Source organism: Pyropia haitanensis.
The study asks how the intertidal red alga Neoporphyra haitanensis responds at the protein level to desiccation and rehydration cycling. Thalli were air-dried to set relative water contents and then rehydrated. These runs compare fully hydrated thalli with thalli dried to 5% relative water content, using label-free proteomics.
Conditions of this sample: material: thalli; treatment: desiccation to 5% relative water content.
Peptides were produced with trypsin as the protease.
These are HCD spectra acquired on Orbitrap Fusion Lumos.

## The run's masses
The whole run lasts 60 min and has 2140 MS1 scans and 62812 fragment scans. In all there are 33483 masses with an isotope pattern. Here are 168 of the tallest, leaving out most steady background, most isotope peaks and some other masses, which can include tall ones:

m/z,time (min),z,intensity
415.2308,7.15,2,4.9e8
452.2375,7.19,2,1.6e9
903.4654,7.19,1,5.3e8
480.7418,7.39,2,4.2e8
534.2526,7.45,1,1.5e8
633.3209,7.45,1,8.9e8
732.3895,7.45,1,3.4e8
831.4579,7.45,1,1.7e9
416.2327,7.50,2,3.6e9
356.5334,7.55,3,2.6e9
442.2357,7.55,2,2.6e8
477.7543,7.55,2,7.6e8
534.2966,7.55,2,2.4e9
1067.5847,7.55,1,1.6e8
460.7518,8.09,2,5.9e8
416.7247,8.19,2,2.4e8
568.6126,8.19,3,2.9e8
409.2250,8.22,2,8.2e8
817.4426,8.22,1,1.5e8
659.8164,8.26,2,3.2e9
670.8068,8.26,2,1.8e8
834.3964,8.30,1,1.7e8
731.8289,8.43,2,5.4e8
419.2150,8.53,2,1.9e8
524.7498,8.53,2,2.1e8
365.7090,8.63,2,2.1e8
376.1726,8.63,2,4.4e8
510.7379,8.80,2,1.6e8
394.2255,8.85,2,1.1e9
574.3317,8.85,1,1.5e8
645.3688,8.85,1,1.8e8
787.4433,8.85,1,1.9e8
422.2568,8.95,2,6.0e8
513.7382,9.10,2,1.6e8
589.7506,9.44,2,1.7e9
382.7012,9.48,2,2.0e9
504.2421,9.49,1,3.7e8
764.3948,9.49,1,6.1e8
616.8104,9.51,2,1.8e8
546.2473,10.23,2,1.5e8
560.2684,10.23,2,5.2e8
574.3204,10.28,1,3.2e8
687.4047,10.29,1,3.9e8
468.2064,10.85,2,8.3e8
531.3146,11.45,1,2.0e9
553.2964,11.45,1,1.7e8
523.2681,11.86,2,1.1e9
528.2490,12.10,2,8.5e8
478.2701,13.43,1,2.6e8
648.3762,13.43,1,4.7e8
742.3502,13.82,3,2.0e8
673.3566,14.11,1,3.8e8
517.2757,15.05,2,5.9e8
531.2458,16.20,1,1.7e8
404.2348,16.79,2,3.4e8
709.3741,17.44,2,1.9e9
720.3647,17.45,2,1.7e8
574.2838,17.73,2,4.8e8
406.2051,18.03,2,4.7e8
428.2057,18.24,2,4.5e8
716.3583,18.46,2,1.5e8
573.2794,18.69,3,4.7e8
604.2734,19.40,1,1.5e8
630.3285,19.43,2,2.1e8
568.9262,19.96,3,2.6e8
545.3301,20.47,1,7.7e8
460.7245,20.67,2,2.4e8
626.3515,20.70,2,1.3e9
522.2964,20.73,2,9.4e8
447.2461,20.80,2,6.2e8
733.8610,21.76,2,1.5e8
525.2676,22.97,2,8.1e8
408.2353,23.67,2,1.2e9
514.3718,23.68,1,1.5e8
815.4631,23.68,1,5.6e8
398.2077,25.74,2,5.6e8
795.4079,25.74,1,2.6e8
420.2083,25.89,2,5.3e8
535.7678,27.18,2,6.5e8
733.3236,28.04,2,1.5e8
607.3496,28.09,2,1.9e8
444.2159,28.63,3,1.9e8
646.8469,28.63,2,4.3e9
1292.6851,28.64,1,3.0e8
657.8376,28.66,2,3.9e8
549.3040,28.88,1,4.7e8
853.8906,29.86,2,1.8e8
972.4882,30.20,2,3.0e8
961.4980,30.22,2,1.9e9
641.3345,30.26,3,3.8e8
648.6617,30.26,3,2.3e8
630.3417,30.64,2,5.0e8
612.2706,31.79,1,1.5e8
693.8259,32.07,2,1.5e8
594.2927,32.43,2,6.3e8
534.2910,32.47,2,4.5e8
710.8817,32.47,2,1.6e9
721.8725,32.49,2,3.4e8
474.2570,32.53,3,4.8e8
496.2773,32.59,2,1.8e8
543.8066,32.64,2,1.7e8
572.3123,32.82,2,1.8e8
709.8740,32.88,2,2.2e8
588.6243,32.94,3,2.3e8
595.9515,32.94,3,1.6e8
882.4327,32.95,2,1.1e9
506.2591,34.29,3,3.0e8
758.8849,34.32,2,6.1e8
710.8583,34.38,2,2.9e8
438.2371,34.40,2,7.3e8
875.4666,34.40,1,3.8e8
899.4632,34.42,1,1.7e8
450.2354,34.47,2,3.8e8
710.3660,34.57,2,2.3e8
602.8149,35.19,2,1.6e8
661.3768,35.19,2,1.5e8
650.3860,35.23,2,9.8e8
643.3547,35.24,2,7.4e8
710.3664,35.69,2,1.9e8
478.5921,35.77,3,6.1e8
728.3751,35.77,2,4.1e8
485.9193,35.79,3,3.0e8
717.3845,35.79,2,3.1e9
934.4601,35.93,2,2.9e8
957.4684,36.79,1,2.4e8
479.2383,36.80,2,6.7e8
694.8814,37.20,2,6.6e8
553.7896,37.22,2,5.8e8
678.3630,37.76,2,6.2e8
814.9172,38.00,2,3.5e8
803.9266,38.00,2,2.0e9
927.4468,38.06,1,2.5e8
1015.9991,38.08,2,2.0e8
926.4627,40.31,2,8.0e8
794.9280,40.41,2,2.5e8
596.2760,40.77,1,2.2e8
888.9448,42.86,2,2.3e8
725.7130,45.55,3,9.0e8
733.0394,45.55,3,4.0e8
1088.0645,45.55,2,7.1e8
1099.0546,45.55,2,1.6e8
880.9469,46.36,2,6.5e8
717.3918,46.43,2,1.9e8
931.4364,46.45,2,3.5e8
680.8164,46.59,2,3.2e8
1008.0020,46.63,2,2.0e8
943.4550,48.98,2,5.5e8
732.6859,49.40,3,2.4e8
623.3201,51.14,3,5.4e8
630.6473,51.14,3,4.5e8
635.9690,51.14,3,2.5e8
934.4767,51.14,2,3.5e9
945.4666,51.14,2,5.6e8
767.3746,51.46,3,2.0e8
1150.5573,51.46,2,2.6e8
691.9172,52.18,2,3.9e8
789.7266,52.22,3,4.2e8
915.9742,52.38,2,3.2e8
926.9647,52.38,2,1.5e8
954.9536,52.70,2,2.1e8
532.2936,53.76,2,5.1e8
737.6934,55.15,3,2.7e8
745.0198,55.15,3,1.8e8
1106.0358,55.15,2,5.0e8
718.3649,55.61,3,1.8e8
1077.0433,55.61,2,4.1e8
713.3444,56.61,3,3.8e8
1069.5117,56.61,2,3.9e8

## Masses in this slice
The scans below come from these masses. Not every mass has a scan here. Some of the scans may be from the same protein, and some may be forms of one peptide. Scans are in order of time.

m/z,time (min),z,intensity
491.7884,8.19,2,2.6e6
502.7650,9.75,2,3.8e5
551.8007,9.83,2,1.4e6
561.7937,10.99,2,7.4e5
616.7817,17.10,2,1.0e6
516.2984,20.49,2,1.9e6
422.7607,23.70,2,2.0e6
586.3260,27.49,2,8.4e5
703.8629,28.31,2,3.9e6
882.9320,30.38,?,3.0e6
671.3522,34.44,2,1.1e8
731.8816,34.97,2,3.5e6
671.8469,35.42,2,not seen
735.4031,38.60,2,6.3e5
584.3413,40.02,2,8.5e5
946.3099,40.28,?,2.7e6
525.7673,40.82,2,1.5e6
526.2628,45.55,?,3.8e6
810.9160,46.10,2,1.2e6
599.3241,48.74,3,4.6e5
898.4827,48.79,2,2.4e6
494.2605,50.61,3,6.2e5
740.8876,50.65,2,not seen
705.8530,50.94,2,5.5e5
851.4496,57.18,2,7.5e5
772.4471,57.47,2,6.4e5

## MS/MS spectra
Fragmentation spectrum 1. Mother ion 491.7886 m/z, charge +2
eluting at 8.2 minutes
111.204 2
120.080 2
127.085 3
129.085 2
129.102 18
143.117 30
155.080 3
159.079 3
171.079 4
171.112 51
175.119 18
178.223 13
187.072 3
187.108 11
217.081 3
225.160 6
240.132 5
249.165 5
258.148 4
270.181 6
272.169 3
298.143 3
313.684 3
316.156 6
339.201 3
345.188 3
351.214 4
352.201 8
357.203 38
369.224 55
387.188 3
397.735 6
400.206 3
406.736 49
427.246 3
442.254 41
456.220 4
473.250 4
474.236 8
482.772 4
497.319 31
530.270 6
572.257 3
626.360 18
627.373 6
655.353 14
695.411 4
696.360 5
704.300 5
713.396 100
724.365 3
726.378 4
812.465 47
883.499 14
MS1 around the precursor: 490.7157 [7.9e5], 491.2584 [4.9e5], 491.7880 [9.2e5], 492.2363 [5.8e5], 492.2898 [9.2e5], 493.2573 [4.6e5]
Top candidate: VAVSEKPPR - confident
Protein: Uncharacterized protein (I4F81_004837, A0ACC3BXF4, Pyropia yezoensis)
Ion assignments:
- 143.117: a2
- 171.112: b2
- 175.119: y1
- 187.108: int. VS
- 217.081: int. SE
- 249.165: y4(2+)
- 270.181: b3
- 272.169: y2
- 313.684: y5(2+)
- 339.201: b4-H2O
- 351.214: y3-H2O
- 352.201: y3-NH3
- 357.203: y6(2+)
- 369.224: y3
- 387.188: int. AVSE
- 397.735: y7-H2O(2+)
- 406.736: y7(2+)
- 442.254: y8(2+)
- 497.319: y4
- 626.360: y5
- 696.360: y6-NH3
- 713.396: y6
- 812.465: y7
- 883.499: y8

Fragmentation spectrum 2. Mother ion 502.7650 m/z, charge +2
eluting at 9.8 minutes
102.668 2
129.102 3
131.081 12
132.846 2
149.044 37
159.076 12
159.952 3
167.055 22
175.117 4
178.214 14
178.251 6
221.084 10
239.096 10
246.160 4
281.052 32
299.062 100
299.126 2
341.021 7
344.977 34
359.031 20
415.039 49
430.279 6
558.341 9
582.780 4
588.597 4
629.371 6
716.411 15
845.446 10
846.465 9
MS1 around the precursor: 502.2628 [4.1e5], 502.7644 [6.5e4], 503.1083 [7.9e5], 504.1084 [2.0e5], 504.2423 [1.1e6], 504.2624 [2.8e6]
Top candidate: SAESAQALAR at M+1 - confident
Protein: Uncharacterized protein (I4F81_001692, A0ACC3BMC0, Pyropia yezoensis)
Ion assignments:
- 131.081: a2
- 159.076: b2
- 175.117: y1
- 246.160: y2
- 430.279: y4
- 558.341: y5
- 629.371: y6
- 716.411: y7
- 845.446: y8

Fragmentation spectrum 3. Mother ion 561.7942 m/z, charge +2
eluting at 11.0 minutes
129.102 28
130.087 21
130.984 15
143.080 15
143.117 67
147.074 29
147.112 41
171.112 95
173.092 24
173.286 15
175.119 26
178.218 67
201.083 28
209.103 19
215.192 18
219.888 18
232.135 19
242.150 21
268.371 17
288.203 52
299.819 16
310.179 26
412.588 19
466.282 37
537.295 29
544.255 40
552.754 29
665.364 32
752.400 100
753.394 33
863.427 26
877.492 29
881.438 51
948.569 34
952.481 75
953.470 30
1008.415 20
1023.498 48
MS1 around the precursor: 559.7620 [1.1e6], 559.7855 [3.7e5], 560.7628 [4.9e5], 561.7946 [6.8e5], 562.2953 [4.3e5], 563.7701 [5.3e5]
Top candidate: VAAESGAAGVYK - confident
Protein: Uncharacterized protein (I4F81_001692, A0ACC3BMC0, Pyropia yezoensis)
Ion assignments:
- 129.102: y1-H2O
- 130.087: y1-NH3
- 143.117: a2
- 147.112: y1
- 171.112: b2
- 242.150: b3
- 310.179: y2
- 537.295: y5
- 665.364: y7
- 752.400: y8
- 863.427: y9-H2O
- 881.438: y9
- 952.481: y10
- 1023.498: y11

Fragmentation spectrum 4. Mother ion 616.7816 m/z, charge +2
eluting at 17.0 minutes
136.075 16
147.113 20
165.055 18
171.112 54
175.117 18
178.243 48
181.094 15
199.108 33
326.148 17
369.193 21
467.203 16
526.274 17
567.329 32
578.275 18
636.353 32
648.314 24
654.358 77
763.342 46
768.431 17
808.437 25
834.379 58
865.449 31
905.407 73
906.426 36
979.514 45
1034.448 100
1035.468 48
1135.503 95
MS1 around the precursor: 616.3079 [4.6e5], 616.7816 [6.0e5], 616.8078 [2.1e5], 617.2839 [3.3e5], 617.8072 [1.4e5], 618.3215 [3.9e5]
Top candidate: PTEAADEWTGR - confident
Protein: Uncharacterized protein (I4F81_007068, A0ACC3C3Y6, Pyropia yezoensis)
Ion assignments:
- 171.112: a2
- 175.117: y1
- 181.094: b2-H2O
- 199.108: b2
- 648.314: y5
- 763.342: y6
- 834.379: y7
- 905.407: y8
- 1034.448: y9
- 1135.503: y10

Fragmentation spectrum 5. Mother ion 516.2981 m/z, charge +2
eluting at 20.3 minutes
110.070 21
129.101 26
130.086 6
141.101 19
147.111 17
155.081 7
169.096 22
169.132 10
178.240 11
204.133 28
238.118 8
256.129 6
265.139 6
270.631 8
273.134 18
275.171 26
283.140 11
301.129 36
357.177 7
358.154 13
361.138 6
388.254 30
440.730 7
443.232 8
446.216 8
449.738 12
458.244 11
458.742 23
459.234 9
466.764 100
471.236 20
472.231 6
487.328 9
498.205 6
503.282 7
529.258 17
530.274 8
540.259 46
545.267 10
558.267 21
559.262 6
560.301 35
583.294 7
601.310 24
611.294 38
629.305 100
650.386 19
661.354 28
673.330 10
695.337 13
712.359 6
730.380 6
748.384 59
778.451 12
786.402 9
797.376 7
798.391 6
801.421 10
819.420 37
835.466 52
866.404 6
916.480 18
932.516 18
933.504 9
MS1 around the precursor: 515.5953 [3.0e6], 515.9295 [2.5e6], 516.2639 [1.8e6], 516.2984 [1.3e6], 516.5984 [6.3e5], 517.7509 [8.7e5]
Top candidate: VPGQYVQIK - confident
Protein: Uncharacterized protein (I4F81_007068, A0ACC3C3Y6, Pyropia yezoensis)
Ion assignments:
- 129.101: y1-H2O
- 130.086: y1-NH3
- 147.111: y1
- 169.132: a2
- 283.140: int. PGQ
- 388.254: y3
- 458.244: y8-NH3(2+)
- 466.764: y8(2+)
- 487.328: y4
- 545.267: b5
- 650.386: y5
- 673.330: int. PGQYVQ
- 778.451: y6
- 835.466: y7
- 932.516: y8

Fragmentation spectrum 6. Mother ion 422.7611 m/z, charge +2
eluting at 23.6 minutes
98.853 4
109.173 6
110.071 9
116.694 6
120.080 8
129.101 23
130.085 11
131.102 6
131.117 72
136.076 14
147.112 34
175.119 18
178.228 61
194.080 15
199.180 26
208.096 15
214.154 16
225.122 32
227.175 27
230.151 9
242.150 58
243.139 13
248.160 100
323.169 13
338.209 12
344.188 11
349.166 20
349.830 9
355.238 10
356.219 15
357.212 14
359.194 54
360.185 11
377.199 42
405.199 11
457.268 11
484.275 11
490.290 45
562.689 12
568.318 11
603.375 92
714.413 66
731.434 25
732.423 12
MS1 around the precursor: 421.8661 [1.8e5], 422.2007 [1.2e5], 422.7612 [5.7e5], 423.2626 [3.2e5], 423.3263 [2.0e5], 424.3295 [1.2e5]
Top candidate: LQLIETK - confident
Protein: Uncharacterized protein (I4F81_005580, A0ACC3BZ38, Pyropia yezoensis)
Ion assignments:
- 129.101: y1-H2O
- 130.085: y1-NH3
- 147.112: y1
- 199.180: int. LI-CO
- 214.154: a2
- 225.122: b2-NH3
- 227.175: int. LI
- 230.151: y2-H2O
- 242.150: b2
- 248.160: y2
- 338.209: b3-NH3
- 355.238: b3
- 356.219: int. LIE
- 357.212: y6-H2O(2+)
- 359.194: y3-H2O
- 377.199: y3
- 457.268: int. LIET
- 484.275: int. QLIE
- 490.290: y4
- 603.375: y5
- 714.413: y6-NH3
- 731.434: y6

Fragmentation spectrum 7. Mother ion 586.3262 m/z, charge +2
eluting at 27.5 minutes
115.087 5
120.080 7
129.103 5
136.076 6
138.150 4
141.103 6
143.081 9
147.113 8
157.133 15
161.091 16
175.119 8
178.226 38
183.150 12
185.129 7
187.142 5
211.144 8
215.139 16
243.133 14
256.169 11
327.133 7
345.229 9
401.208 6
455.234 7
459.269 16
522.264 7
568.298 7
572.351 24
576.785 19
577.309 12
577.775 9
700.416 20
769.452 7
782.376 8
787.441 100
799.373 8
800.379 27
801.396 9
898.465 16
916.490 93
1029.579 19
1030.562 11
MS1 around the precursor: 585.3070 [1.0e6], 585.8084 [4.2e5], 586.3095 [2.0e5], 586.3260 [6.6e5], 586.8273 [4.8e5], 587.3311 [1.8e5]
Top candidate: AAIESQLNGLR - confident
Protein: Uncharacterized protein (I4F81_007068, A0ACC3C3Y6, Pyropia yezoensis)
Ion assignments:
- 115.087: a2
- 143.081: b2
- 157.133: int. AI-CO
- 175.119: y1
- 185.129: int. AI
- 215.139: int. IE-CO
- 243.133: int. IE
- 256.169: b3
- 345.229: y3
- 401.208: int. AIES
- 459.269: y4
- 572.351: y5
- 577.309: parent-H2O(2+)
- 700.416: y6
- 787.441: y7
- 898.465: y8-H2O
- 916.490: y8
- 1029.579: y9

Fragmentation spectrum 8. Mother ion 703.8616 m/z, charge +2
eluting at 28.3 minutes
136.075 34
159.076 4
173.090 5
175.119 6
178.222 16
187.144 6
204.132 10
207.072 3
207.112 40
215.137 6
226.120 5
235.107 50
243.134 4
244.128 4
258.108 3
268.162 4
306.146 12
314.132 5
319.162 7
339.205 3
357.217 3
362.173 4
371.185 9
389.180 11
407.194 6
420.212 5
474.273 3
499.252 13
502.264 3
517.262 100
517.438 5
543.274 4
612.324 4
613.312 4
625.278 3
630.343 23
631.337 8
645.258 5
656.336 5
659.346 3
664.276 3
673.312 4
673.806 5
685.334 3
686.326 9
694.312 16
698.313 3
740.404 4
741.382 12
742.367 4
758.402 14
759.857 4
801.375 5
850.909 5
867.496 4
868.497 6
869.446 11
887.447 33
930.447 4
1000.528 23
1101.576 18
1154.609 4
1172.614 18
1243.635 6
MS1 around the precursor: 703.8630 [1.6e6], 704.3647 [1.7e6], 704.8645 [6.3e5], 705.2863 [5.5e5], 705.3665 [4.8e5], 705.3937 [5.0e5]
Top candidate: YAATLEQLPTN(deam)GK - confident
Protein: Uncharacterized protein (I4F81_004837, A0ACC3BXF4, Pyropia yezoensis)
Ion assignments:
- 136.075: imm Y
- 173.090: int. AT
- 187.144: int. TL-CO
- 204.132: y2
- 207.112: a2
- 215.137: int. TL
- 226.120: int. AAT-H2O
- 235.107: b2
- 243.134: int. LE
- 244.128: int. AAT
- 258.108: int. EQ
- 306.146: b3
- 314.132: int. PTN(deam)
- 319.162: y3
- 389.180: b4-H2O
- 407.194: b4
- 420.212: y4
- 499.252: y5-H2O
- 502.264: b5-H2O
- 517.262: y5
- 612.324: y6-H2O
- 613.312: y6-NH3
- 630.343: y6
- 740.404: y7-H2O
- 741.382: y7-NH3
- 758.402: y7
- 869.446: y8-H2O
- 887.447: y8
- 1000.528: y9
- 1101.576: y10
- 1154.609: y11-H2O
- 1172.614: y11
- 1243.635: y12

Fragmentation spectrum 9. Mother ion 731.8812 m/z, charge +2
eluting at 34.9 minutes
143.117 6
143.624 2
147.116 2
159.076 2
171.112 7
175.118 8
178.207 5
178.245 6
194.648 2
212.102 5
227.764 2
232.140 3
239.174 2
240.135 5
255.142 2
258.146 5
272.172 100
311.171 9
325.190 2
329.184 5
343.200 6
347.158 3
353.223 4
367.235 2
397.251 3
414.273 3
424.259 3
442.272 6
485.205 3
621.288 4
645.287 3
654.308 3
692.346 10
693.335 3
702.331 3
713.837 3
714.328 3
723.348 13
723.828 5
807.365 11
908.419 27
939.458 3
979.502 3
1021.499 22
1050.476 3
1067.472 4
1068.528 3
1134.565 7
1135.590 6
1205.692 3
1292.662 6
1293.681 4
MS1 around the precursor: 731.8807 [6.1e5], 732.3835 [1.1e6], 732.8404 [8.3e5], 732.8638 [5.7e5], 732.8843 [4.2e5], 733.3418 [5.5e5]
Top candidate: VASALLTDAYADPR - confident
Protein: Uncharacterized protein (I4F81_004837, A0ACC3BXF4, Pyropia yezoensis)
Ion assignments:
- 143.117: a2
- 159.076: int. AS
- 171.112: b2
- 175.118: y1
- 240.135: b3-H2O
- 255.142: y2-NH3
- 258.146: b3
- 272.172: y2
- 311.171: b4-H2O
- 329.184: b4
- 343.200: int. ASAL
- 414.273: a5
- 424.259: b5-H2O
- 442.272: b5
- 621.288: y5
- 692.346: y6
- 807.365: y7
- 908.419: y8
- 1021.499: y9
- 1134.565: y10
- 1292.662: y12

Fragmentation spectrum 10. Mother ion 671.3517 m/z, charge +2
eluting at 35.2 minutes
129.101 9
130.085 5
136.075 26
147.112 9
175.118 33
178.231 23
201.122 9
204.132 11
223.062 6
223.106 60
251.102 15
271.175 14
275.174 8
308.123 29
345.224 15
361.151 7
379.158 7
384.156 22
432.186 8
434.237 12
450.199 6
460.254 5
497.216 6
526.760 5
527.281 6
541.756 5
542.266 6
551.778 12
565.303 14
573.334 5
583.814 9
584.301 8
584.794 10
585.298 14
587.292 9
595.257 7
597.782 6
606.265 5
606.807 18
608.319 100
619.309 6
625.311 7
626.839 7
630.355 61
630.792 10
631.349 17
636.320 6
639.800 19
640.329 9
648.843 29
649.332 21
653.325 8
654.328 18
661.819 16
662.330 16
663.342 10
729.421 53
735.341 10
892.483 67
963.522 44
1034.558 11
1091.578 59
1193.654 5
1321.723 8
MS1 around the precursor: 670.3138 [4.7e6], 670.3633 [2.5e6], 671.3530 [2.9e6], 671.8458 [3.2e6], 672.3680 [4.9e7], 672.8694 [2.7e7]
Top candidate: SYGAAYVGLDVAR - fairly confident
Protein: Uncharacterized protein (I4F81_004837, A0ACC3BXF4, Pyropia yezoensis)
Ion assignments:
- 136.075: imm Y
- 175.118: y1
- 223.106: a2
- 251.102: b2
- 308.123: b3
- 345.224: y3
- 361.151: b4-H2O
- 379.158: b4
- 432.186: b5-H2O
- 450.199: b5
- 460.254: y4
- 573.334: y5
- 595.257: b6-H2O
- 619.309: y12-NH3(2+)
- 630.355: y6
- 662.330: parent-H2O(2+)
- 729.421: y7
- 892.483: y8
- 963.522: y9
- 1034.558: y10
- 1091.578: y11

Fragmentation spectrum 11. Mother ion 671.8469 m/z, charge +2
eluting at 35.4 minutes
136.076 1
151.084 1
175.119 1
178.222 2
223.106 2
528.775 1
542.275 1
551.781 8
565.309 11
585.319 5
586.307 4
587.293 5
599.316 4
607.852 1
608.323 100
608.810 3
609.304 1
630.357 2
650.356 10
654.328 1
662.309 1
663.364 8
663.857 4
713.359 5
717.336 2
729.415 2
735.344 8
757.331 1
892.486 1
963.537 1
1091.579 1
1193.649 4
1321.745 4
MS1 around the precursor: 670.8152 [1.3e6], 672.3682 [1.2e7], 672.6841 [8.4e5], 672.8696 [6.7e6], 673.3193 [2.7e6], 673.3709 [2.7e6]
Top candidate: SYGAAYVGLDVAR at M+1 - fairly confident
Protein: Uncharacterized protein (I4F81_004837, A0ACC3BXF4, Pyropia yezoensis)
Ion assignments:
- 136.076: imm Y
- 175.119: y1
- 223.106: a2
- 630.357: y6
- 729.415: y7
- 892.486: y8
- 963.537: y9
- 1091.579: y11

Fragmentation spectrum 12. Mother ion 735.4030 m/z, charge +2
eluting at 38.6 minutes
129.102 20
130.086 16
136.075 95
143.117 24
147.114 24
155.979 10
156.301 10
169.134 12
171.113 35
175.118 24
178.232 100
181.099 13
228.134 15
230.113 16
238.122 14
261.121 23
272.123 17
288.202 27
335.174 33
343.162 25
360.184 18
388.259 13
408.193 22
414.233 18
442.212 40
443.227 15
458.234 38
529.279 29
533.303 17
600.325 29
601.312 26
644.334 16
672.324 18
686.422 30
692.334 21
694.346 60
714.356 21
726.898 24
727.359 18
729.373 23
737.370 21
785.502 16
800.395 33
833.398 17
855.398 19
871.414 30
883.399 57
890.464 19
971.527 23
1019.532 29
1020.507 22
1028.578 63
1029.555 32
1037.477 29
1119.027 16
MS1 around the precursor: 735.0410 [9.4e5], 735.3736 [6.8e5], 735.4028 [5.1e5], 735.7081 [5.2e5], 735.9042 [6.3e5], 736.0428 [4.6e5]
Top candidate: AVGDVGGEVGGLAAAVK - fairly confident
Protein: Uncharacterized protein (I4F81_001692, A0ACC3BMC0, Pyropia yezoensis)
Ion assignments:
- 129.102: y1-H2O
- 130.086: y1-NH3
- 143.117: a2
- 147.114: y1
- 171.113: b2
- 228.134: b3
- 343.162: b4
- 388.259: y4
- 686.422: y8
- 726.898: parent-NH3(2+)
- 785.502: y9
- 1028.578: y12

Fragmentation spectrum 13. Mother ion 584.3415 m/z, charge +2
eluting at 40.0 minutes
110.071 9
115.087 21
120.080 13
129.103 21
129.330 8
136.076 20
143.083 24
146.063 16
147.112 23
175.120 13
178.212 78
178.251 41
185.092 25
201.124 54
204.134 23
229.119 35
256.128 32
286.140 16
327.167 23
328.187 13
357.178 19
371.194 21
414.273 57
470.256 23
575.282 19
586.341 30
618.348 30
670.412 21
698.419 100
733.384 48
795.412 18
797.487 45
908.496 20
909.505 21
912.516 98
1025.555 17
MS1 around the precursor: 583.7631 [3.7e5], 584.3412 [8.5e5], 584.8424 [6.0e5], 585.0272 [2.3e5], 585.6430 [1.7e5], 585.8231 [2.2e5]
Top candidate: AAIDVIGNPLGK - confident
Protein: Uncharacterized protein (I4F81_006383, A0ACC3C1K0, Pyropia yezoensis)
Ion assignments:
- 115.087: a2
- 129.103: y1-H2O
- 143.083: b2
- 147.112: y1
- 204.134: y2
- 328.187: int. IDV
- 371.194: b4
- 414.273: y4
- 470.256: b5
- 698.419: y7
- 797.487: y8
- 912.516: y9

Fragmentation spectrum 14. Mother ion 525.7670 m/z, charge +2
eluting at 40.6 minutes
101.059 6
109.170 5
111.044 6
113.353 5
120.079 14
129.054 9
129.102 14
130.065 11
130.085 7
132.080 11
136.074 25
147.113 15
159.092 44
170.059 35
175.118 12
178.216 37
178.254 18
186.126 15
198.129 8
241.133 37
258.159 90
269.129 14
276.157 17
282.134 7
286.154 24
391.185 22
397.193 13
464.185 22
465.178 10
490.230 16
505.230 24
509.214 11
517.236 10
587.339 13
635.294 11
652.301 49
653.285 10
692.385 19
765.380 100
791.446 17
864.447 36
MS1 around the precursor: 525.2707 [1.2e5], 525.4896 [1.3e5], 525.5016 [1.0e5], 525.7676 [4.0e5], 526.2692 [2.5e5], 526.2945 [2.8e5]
Top candidate: WVIFNDEK - confident
Protein: Uncharacterized protein (I4F81_004837, A0ACC3BXF4, Pyropia yezoensis)
Ion assignments:
- 120.079: imm F
- 129.102: y1-H2O
- 130.085: y1-NH3
- 147.113: y1
- 159.092: imm W
- 258.159: a2
- 276.157: y2
- 286.154: b2
- 391.185: y3
- 490.230: int. IFND
- 505.230: y4
- 652.301: y5
- 765.380: y6
- 864.447: y7

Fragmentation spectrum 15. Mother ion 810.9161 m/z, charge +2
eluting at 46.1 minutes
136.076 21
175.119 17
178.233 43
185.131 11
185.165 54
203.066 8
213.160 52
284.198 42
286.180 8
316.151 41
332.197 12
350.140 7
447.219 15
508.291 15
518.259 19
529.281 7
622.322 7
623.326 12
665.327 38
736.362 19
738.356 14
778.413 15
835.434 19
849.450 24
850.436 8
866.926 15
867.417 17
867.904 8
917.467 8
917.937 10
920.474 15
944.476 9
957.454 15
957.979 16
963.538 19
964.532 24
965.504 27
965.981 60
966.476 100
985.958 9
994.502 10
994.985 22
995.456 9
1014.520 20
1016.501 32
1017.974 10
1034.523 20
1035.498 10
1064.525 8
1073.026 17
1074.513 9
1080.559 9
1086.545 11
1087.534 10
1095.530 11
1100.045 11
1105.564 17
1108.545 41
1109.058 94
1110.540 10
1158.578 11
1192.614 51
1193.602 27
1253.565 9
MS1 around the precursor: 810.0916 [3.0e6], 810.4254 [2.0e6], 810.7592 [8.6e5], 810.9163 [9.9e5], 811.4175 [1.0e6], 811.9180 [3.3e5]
Top candidate: SDLLSANAAIFADQGK - confident
Protein: Uncharacterized protein (I4F81_005580, A0ACC3BZ38, Pyropia yezoensis)
Ion assignments:
- 203.066: b2
- 316.151: b3
- 332.197: y3
- 447.219: y4
- 518.259: y5
- 665.327: y6
- 778.413: y7
- 849.450: y8
- 920.474: y9
- 1016.501: y10-H2O
- 1034.523: y10
- 1086.545: b11-NH3
- 1105.564: y11
- 1192.614: y12

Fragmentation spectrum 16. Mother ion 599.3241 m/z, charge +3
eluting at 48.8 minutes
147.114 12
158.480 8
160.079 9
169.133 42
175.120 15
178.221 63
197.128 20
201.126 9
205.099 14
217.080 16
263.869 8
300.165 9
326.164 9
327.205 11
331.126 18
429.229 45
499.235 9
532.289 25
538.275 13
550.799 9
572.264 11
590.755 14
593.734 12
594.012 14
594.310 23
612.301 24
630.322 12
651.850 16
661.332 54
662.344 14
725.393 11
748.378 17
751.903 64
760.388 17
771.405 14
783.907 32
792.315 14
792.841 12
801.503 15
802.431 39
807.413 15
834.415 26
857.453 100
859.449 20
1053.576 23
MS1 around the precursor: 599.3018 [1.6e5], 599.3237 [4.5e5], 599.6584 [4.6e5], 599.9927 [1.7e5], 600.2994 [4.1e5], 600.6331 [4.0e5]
Top candidate: SENVLSLPVPVEAATNR - confident
Protein: Uncharacterized protein (I4F81_004837, A0ACC3BXF4, Pyropia yezoensis)
Ion assignments:
- 175.120: y1
- 217.080: b2
- 327.205: int. NVL
- 331.126: b3
- 429.229: y8(2+)
- 532.289: y5
- 612.301: b6-H2O
- 630.322: b6
- 661.332: y6
- 725.393: b7-H2O
- 760.388: y7
- 857.453: y8
- 1053.576: y10

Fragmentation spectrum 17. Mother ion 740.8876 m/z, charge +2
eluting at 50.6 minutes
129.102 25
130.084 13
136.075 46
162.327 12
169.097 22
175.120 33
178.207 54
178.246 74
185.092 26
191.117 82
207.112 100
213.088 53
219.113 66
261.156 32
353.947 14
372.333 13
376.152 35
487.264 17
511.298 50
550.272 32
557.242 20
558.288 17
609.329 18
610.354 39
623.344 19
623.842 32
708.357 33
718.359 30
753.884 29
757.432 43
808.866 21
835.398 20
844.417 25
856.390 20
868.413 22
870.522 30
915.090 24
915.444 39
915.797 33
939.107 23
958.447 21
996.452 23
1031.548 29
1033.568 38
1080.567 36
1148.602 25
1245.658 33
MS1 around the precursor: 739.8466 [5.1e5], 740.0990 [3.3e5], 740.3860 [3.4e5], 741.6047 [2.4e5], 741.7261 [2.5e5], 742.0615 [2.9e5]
Top candidate: SFPDYLFVHLNK at M+1 - confident
Protein: Uncharacterized protein (I4F81_004837, A0ACC3BXF4, Pyropia yezoensis)
Ion assignments:
- 129.102: y1-H2O
- 130.084: y1-NH3
- 136.075: imm Y
- 207.112: a2
- 261.156: y2
- 376.152: int. PDY
- 511.298: y4
- 623.344: y10(2+)
- 623.842: y10(2+) 13C
- 757.432: y6
- 870.522: y7
- 1033.568: y8
- 1148.602: y9
- 1245.658: y10

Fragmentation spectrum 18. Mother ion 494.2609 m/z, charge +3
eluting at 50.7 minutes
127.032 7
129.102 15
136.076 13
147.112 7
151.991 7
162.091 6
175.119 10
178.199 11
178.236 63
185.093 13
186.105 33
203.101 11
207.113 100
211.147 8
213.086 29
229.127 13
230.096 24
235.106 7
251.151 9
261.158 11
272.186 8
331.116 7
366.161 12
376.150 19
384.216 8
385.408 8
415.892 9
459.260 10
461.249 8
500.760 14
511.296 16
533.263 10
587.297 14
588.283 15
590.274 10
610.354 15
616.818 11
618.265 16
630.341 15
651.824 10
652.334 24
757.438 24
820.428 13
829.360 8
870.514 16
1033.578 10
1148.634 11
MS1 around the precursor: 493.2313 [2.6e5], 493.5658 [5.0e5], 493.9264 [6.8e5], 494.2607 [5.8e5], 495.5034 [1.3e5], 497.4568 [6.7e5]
Top candidate: SFPDYLFVHLNK at M+1 - confident
Protein: Uncharacterized protein (I4F81_004837, A0ACC3BXF4, Pyropia yezoensis)
Ion assignments:
- 129.102: y1-H2O
- 136.076: imm Y
- 147.112: y1
- 207.113: a2
- 235.106: b2
- 376.150: int. PDY
- 415.892: y10(3+)
- 511.296: y4
- 757.438: y6
- 870.514: y7
- 1033.578: y8

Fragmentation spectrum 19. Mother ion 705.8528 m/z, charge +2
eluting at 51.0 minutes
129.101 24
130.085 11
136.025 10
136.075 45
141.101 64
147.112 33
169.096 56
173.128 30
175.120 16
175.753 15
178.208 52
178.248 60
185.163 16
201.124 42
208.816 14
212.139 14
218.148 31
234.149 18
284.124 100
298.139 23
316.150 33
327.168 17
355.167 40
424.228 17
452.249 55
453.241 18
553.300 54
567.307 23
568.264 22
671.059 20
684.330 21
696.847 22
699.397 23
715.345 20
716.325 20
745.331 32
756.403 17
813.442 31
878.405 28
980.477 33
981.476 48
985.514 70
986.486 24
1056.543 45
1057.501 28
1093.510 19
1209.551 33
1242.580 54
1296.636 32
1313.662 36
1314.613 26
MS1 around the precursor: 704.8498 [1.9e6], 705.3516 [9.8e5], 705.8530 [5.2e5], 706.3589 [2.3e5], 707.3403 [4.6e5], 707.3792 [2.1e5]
Top candidate: PADAAGDFITSFAK - confident
Protein: Uncharacterized protein (I4F81_004837, A0ACC3BXF4, Pyropia yezoensis)
Ion assignments:
- 129.101: y1-H2O
- 130.085: y1-NH3
- 141.101: a2
- 147.112: y1
- 169.096: b2
- 201.124: y2-NH3
- 218.148: y2
- 284.124: b3
- 327.168: a4
- 355.167: b4
- 452.249: y4
- 553.300: y5
- 696.847: parent-H2O(2+)
- 813.442: y7
- 985.514: y9
- 1056.543: y10
- 1242.580: y12
- 1296.636: y13-NH3
- 1313.662: y13

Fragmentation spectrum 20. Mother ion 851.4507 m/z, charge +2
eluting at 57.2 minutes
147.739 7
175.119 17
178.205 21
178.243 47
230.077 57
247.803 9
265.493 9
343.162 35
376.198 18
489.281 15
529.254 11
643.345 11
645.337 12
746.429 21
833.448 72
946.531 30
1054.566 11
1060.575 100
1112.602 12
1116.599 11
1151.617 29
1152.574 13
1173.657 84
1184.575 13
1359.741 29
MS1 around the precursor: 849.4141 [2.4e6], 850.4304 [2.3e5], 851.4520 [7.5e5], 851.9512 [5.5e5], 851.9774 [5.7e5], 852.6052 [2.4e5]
Top candidate: DNLWLNLSTGVIGSGR - confident
Protein: Uncharacterized protein (I4F81_004837, A0ACC3BXF4, Pyropia yezoensis)
Ion assignments:
- 175.119: y1
- 230.077: b2
- 343.162: b3
- 376.198: y4
- 489.281: y5
- 833.448: y9
- 946.531: y10
- 1060.575: y11
- 1173.657: y12
- 1359.741: y13

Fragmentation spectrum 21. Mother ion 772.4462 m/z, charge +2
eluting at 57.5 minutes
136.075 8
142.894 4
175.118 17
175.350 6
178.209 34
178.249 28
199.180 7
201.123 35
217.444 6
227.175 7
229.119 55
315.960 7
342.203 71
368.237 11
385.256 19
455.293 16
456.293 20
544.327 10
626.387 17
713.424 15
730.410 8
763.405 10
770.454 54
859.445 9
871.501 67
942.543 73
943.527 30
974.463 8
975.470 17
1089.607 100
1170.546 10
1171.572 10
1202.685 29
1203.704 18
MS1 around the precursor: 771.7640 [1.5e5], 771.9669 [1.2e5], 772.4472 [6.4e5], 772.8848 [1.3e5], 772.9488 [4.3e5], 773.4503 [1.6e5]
Top candidate: DILLFATGSGIAPIR - confident
Protein: Uncharacterized protein (I4F81_007068, A0ACC3C3Y6, Pyropia yezoensis)
Ion assignments:
- 175.118: y1
- 199.180: int. IL-CO
- 201.123: a2
- 227.175: int. IL
- 229.119: b2
- 342.203: b3
- 385.256: y3
- 455.293: b4
- 456.293: y4
- 713.424: y7
- 770.454: y8
- 871.501: y9
- 942.543: y10
- 1089.607: y11
- 1202.685: y12

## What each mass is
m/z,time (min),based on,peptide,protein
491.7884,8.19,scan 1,VAVSEKPPR,Uncharacterized protein (A0ACC3BXF4)
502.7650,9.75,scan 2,SAESAQALAR at M+1,Uncharacterized protein (A0ACC3BMC0)
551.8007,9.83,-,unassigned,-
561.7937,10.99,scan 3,VAAESGAAGVYK,Uncharacterized protein (A0ACC3BMC0)
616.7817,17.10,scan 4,PTEAADEWTGR,Uncharacterized protein (A0ACC3C3Y6)
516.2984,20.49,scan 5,VPGQYVQIK,Uncharacterized protein (A0ACC3C3Y6)
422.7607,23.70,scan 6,LQLIETK,Uncharacterized protein (A0ACC3BZ38)
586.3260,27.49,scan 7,AAIESQLNGLR,Uncharacterized protein (A0ACC3C3Y6)
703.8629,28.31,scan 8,YAATLEQLPTN(deam)GK,Uncharacterized protein (A0ACC3BXF4)
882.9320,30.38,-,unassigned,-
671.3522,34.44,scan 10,SYGAAYVGLDVAR,Uncharacterized protein (A0ACC3BXF4)
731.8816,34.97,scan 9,VASALLTDAYADPR,Uncharacterized protein (A0ACC3BXF4)
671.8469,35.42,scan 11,SYGAAYVGLDVAR at M+1,Uncharacterized protein (A0ACC3BXF4)
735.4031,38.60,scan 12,AVGDVGGEVGGLAAAVK,Uncharacterized protein (A0ACC3BMC0)
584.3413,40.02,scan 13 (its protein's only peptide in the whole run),AAIDVIGNPLGK,Uncharacterized protein (A0ACC3C1K0) (rests on one peptide)
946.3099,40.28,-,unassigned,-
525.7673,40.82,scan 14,WVIFNDEK,Uncharacterized protein (A0ACC3BXF4)
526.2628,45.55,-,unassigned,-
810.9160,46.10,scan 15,SDLLSANAAIFADQGK,Uncharacterized protein (A0ACC3BZ38)
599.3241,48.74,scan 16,SENVLSLPVPVEAATNR,Uncharacterized protein (A0ACC3BXF4)
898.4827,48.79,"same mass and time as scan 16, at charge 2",SENVLSLPVPVEAATNR,Uncharacterized protein (A0ACC3BXF4)
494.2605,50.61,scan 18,SFPDYLFVHLNK at M+1,Uncharacterized protein (A0ACC3BXF4)
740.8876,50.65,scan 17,SFPDYLFVHLNK at M+1,Uncharacterized protein (A0ACC3BXF4)
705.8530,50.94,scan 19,PADAAGDFITSFAK,Uncharacterized protein (A0ACC3BXF4)
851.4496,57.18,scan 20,DNLWLNLSTGVIGSGR,Uncharacterized protein (A0ACC3BXF4)
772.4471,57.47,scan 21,DILLFATGSGIAPIR,Uncharacterized protein (A0ACC3C3Y6)

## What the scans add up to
- Scans 1, 8, 9, 10, 11, 14, 16, 17, 18, 19 and 20: 9 peptides of Uncharacterized protein (I4F81_004837, A0ACC3BXF4, Pyropia yezoensis). These scans cover residues 66-78, 237-249, 267-282, 432-459, 577-593, 661-672 and 918-934 of its 945 residues.
- Scans 2, 3 and 12: 3 peptides of Uncharacterized protein (I4F81_001692, A0ACC3BMC0, Pyropia yezoensis). These scans cover residues 101-110, 149-165 and 171-182 of its 192 residues.
- Scans 4, 5, 7 and 21: 4 peptides of Uncharacterized protein (I4F81_007068, A0ACC3C3Y6, Pyropia yezoensis). These scans cover residues 250-258, 335-360 and 402-412 of its 463 residues.
- Scans 6 and 15: 2 peptides of Uncharacterized protein (I4F81_005580, A0ACC3BZ38, Pyropia yezoensis). These scans cover residues 37-43 and 98-113 of its 716 residues.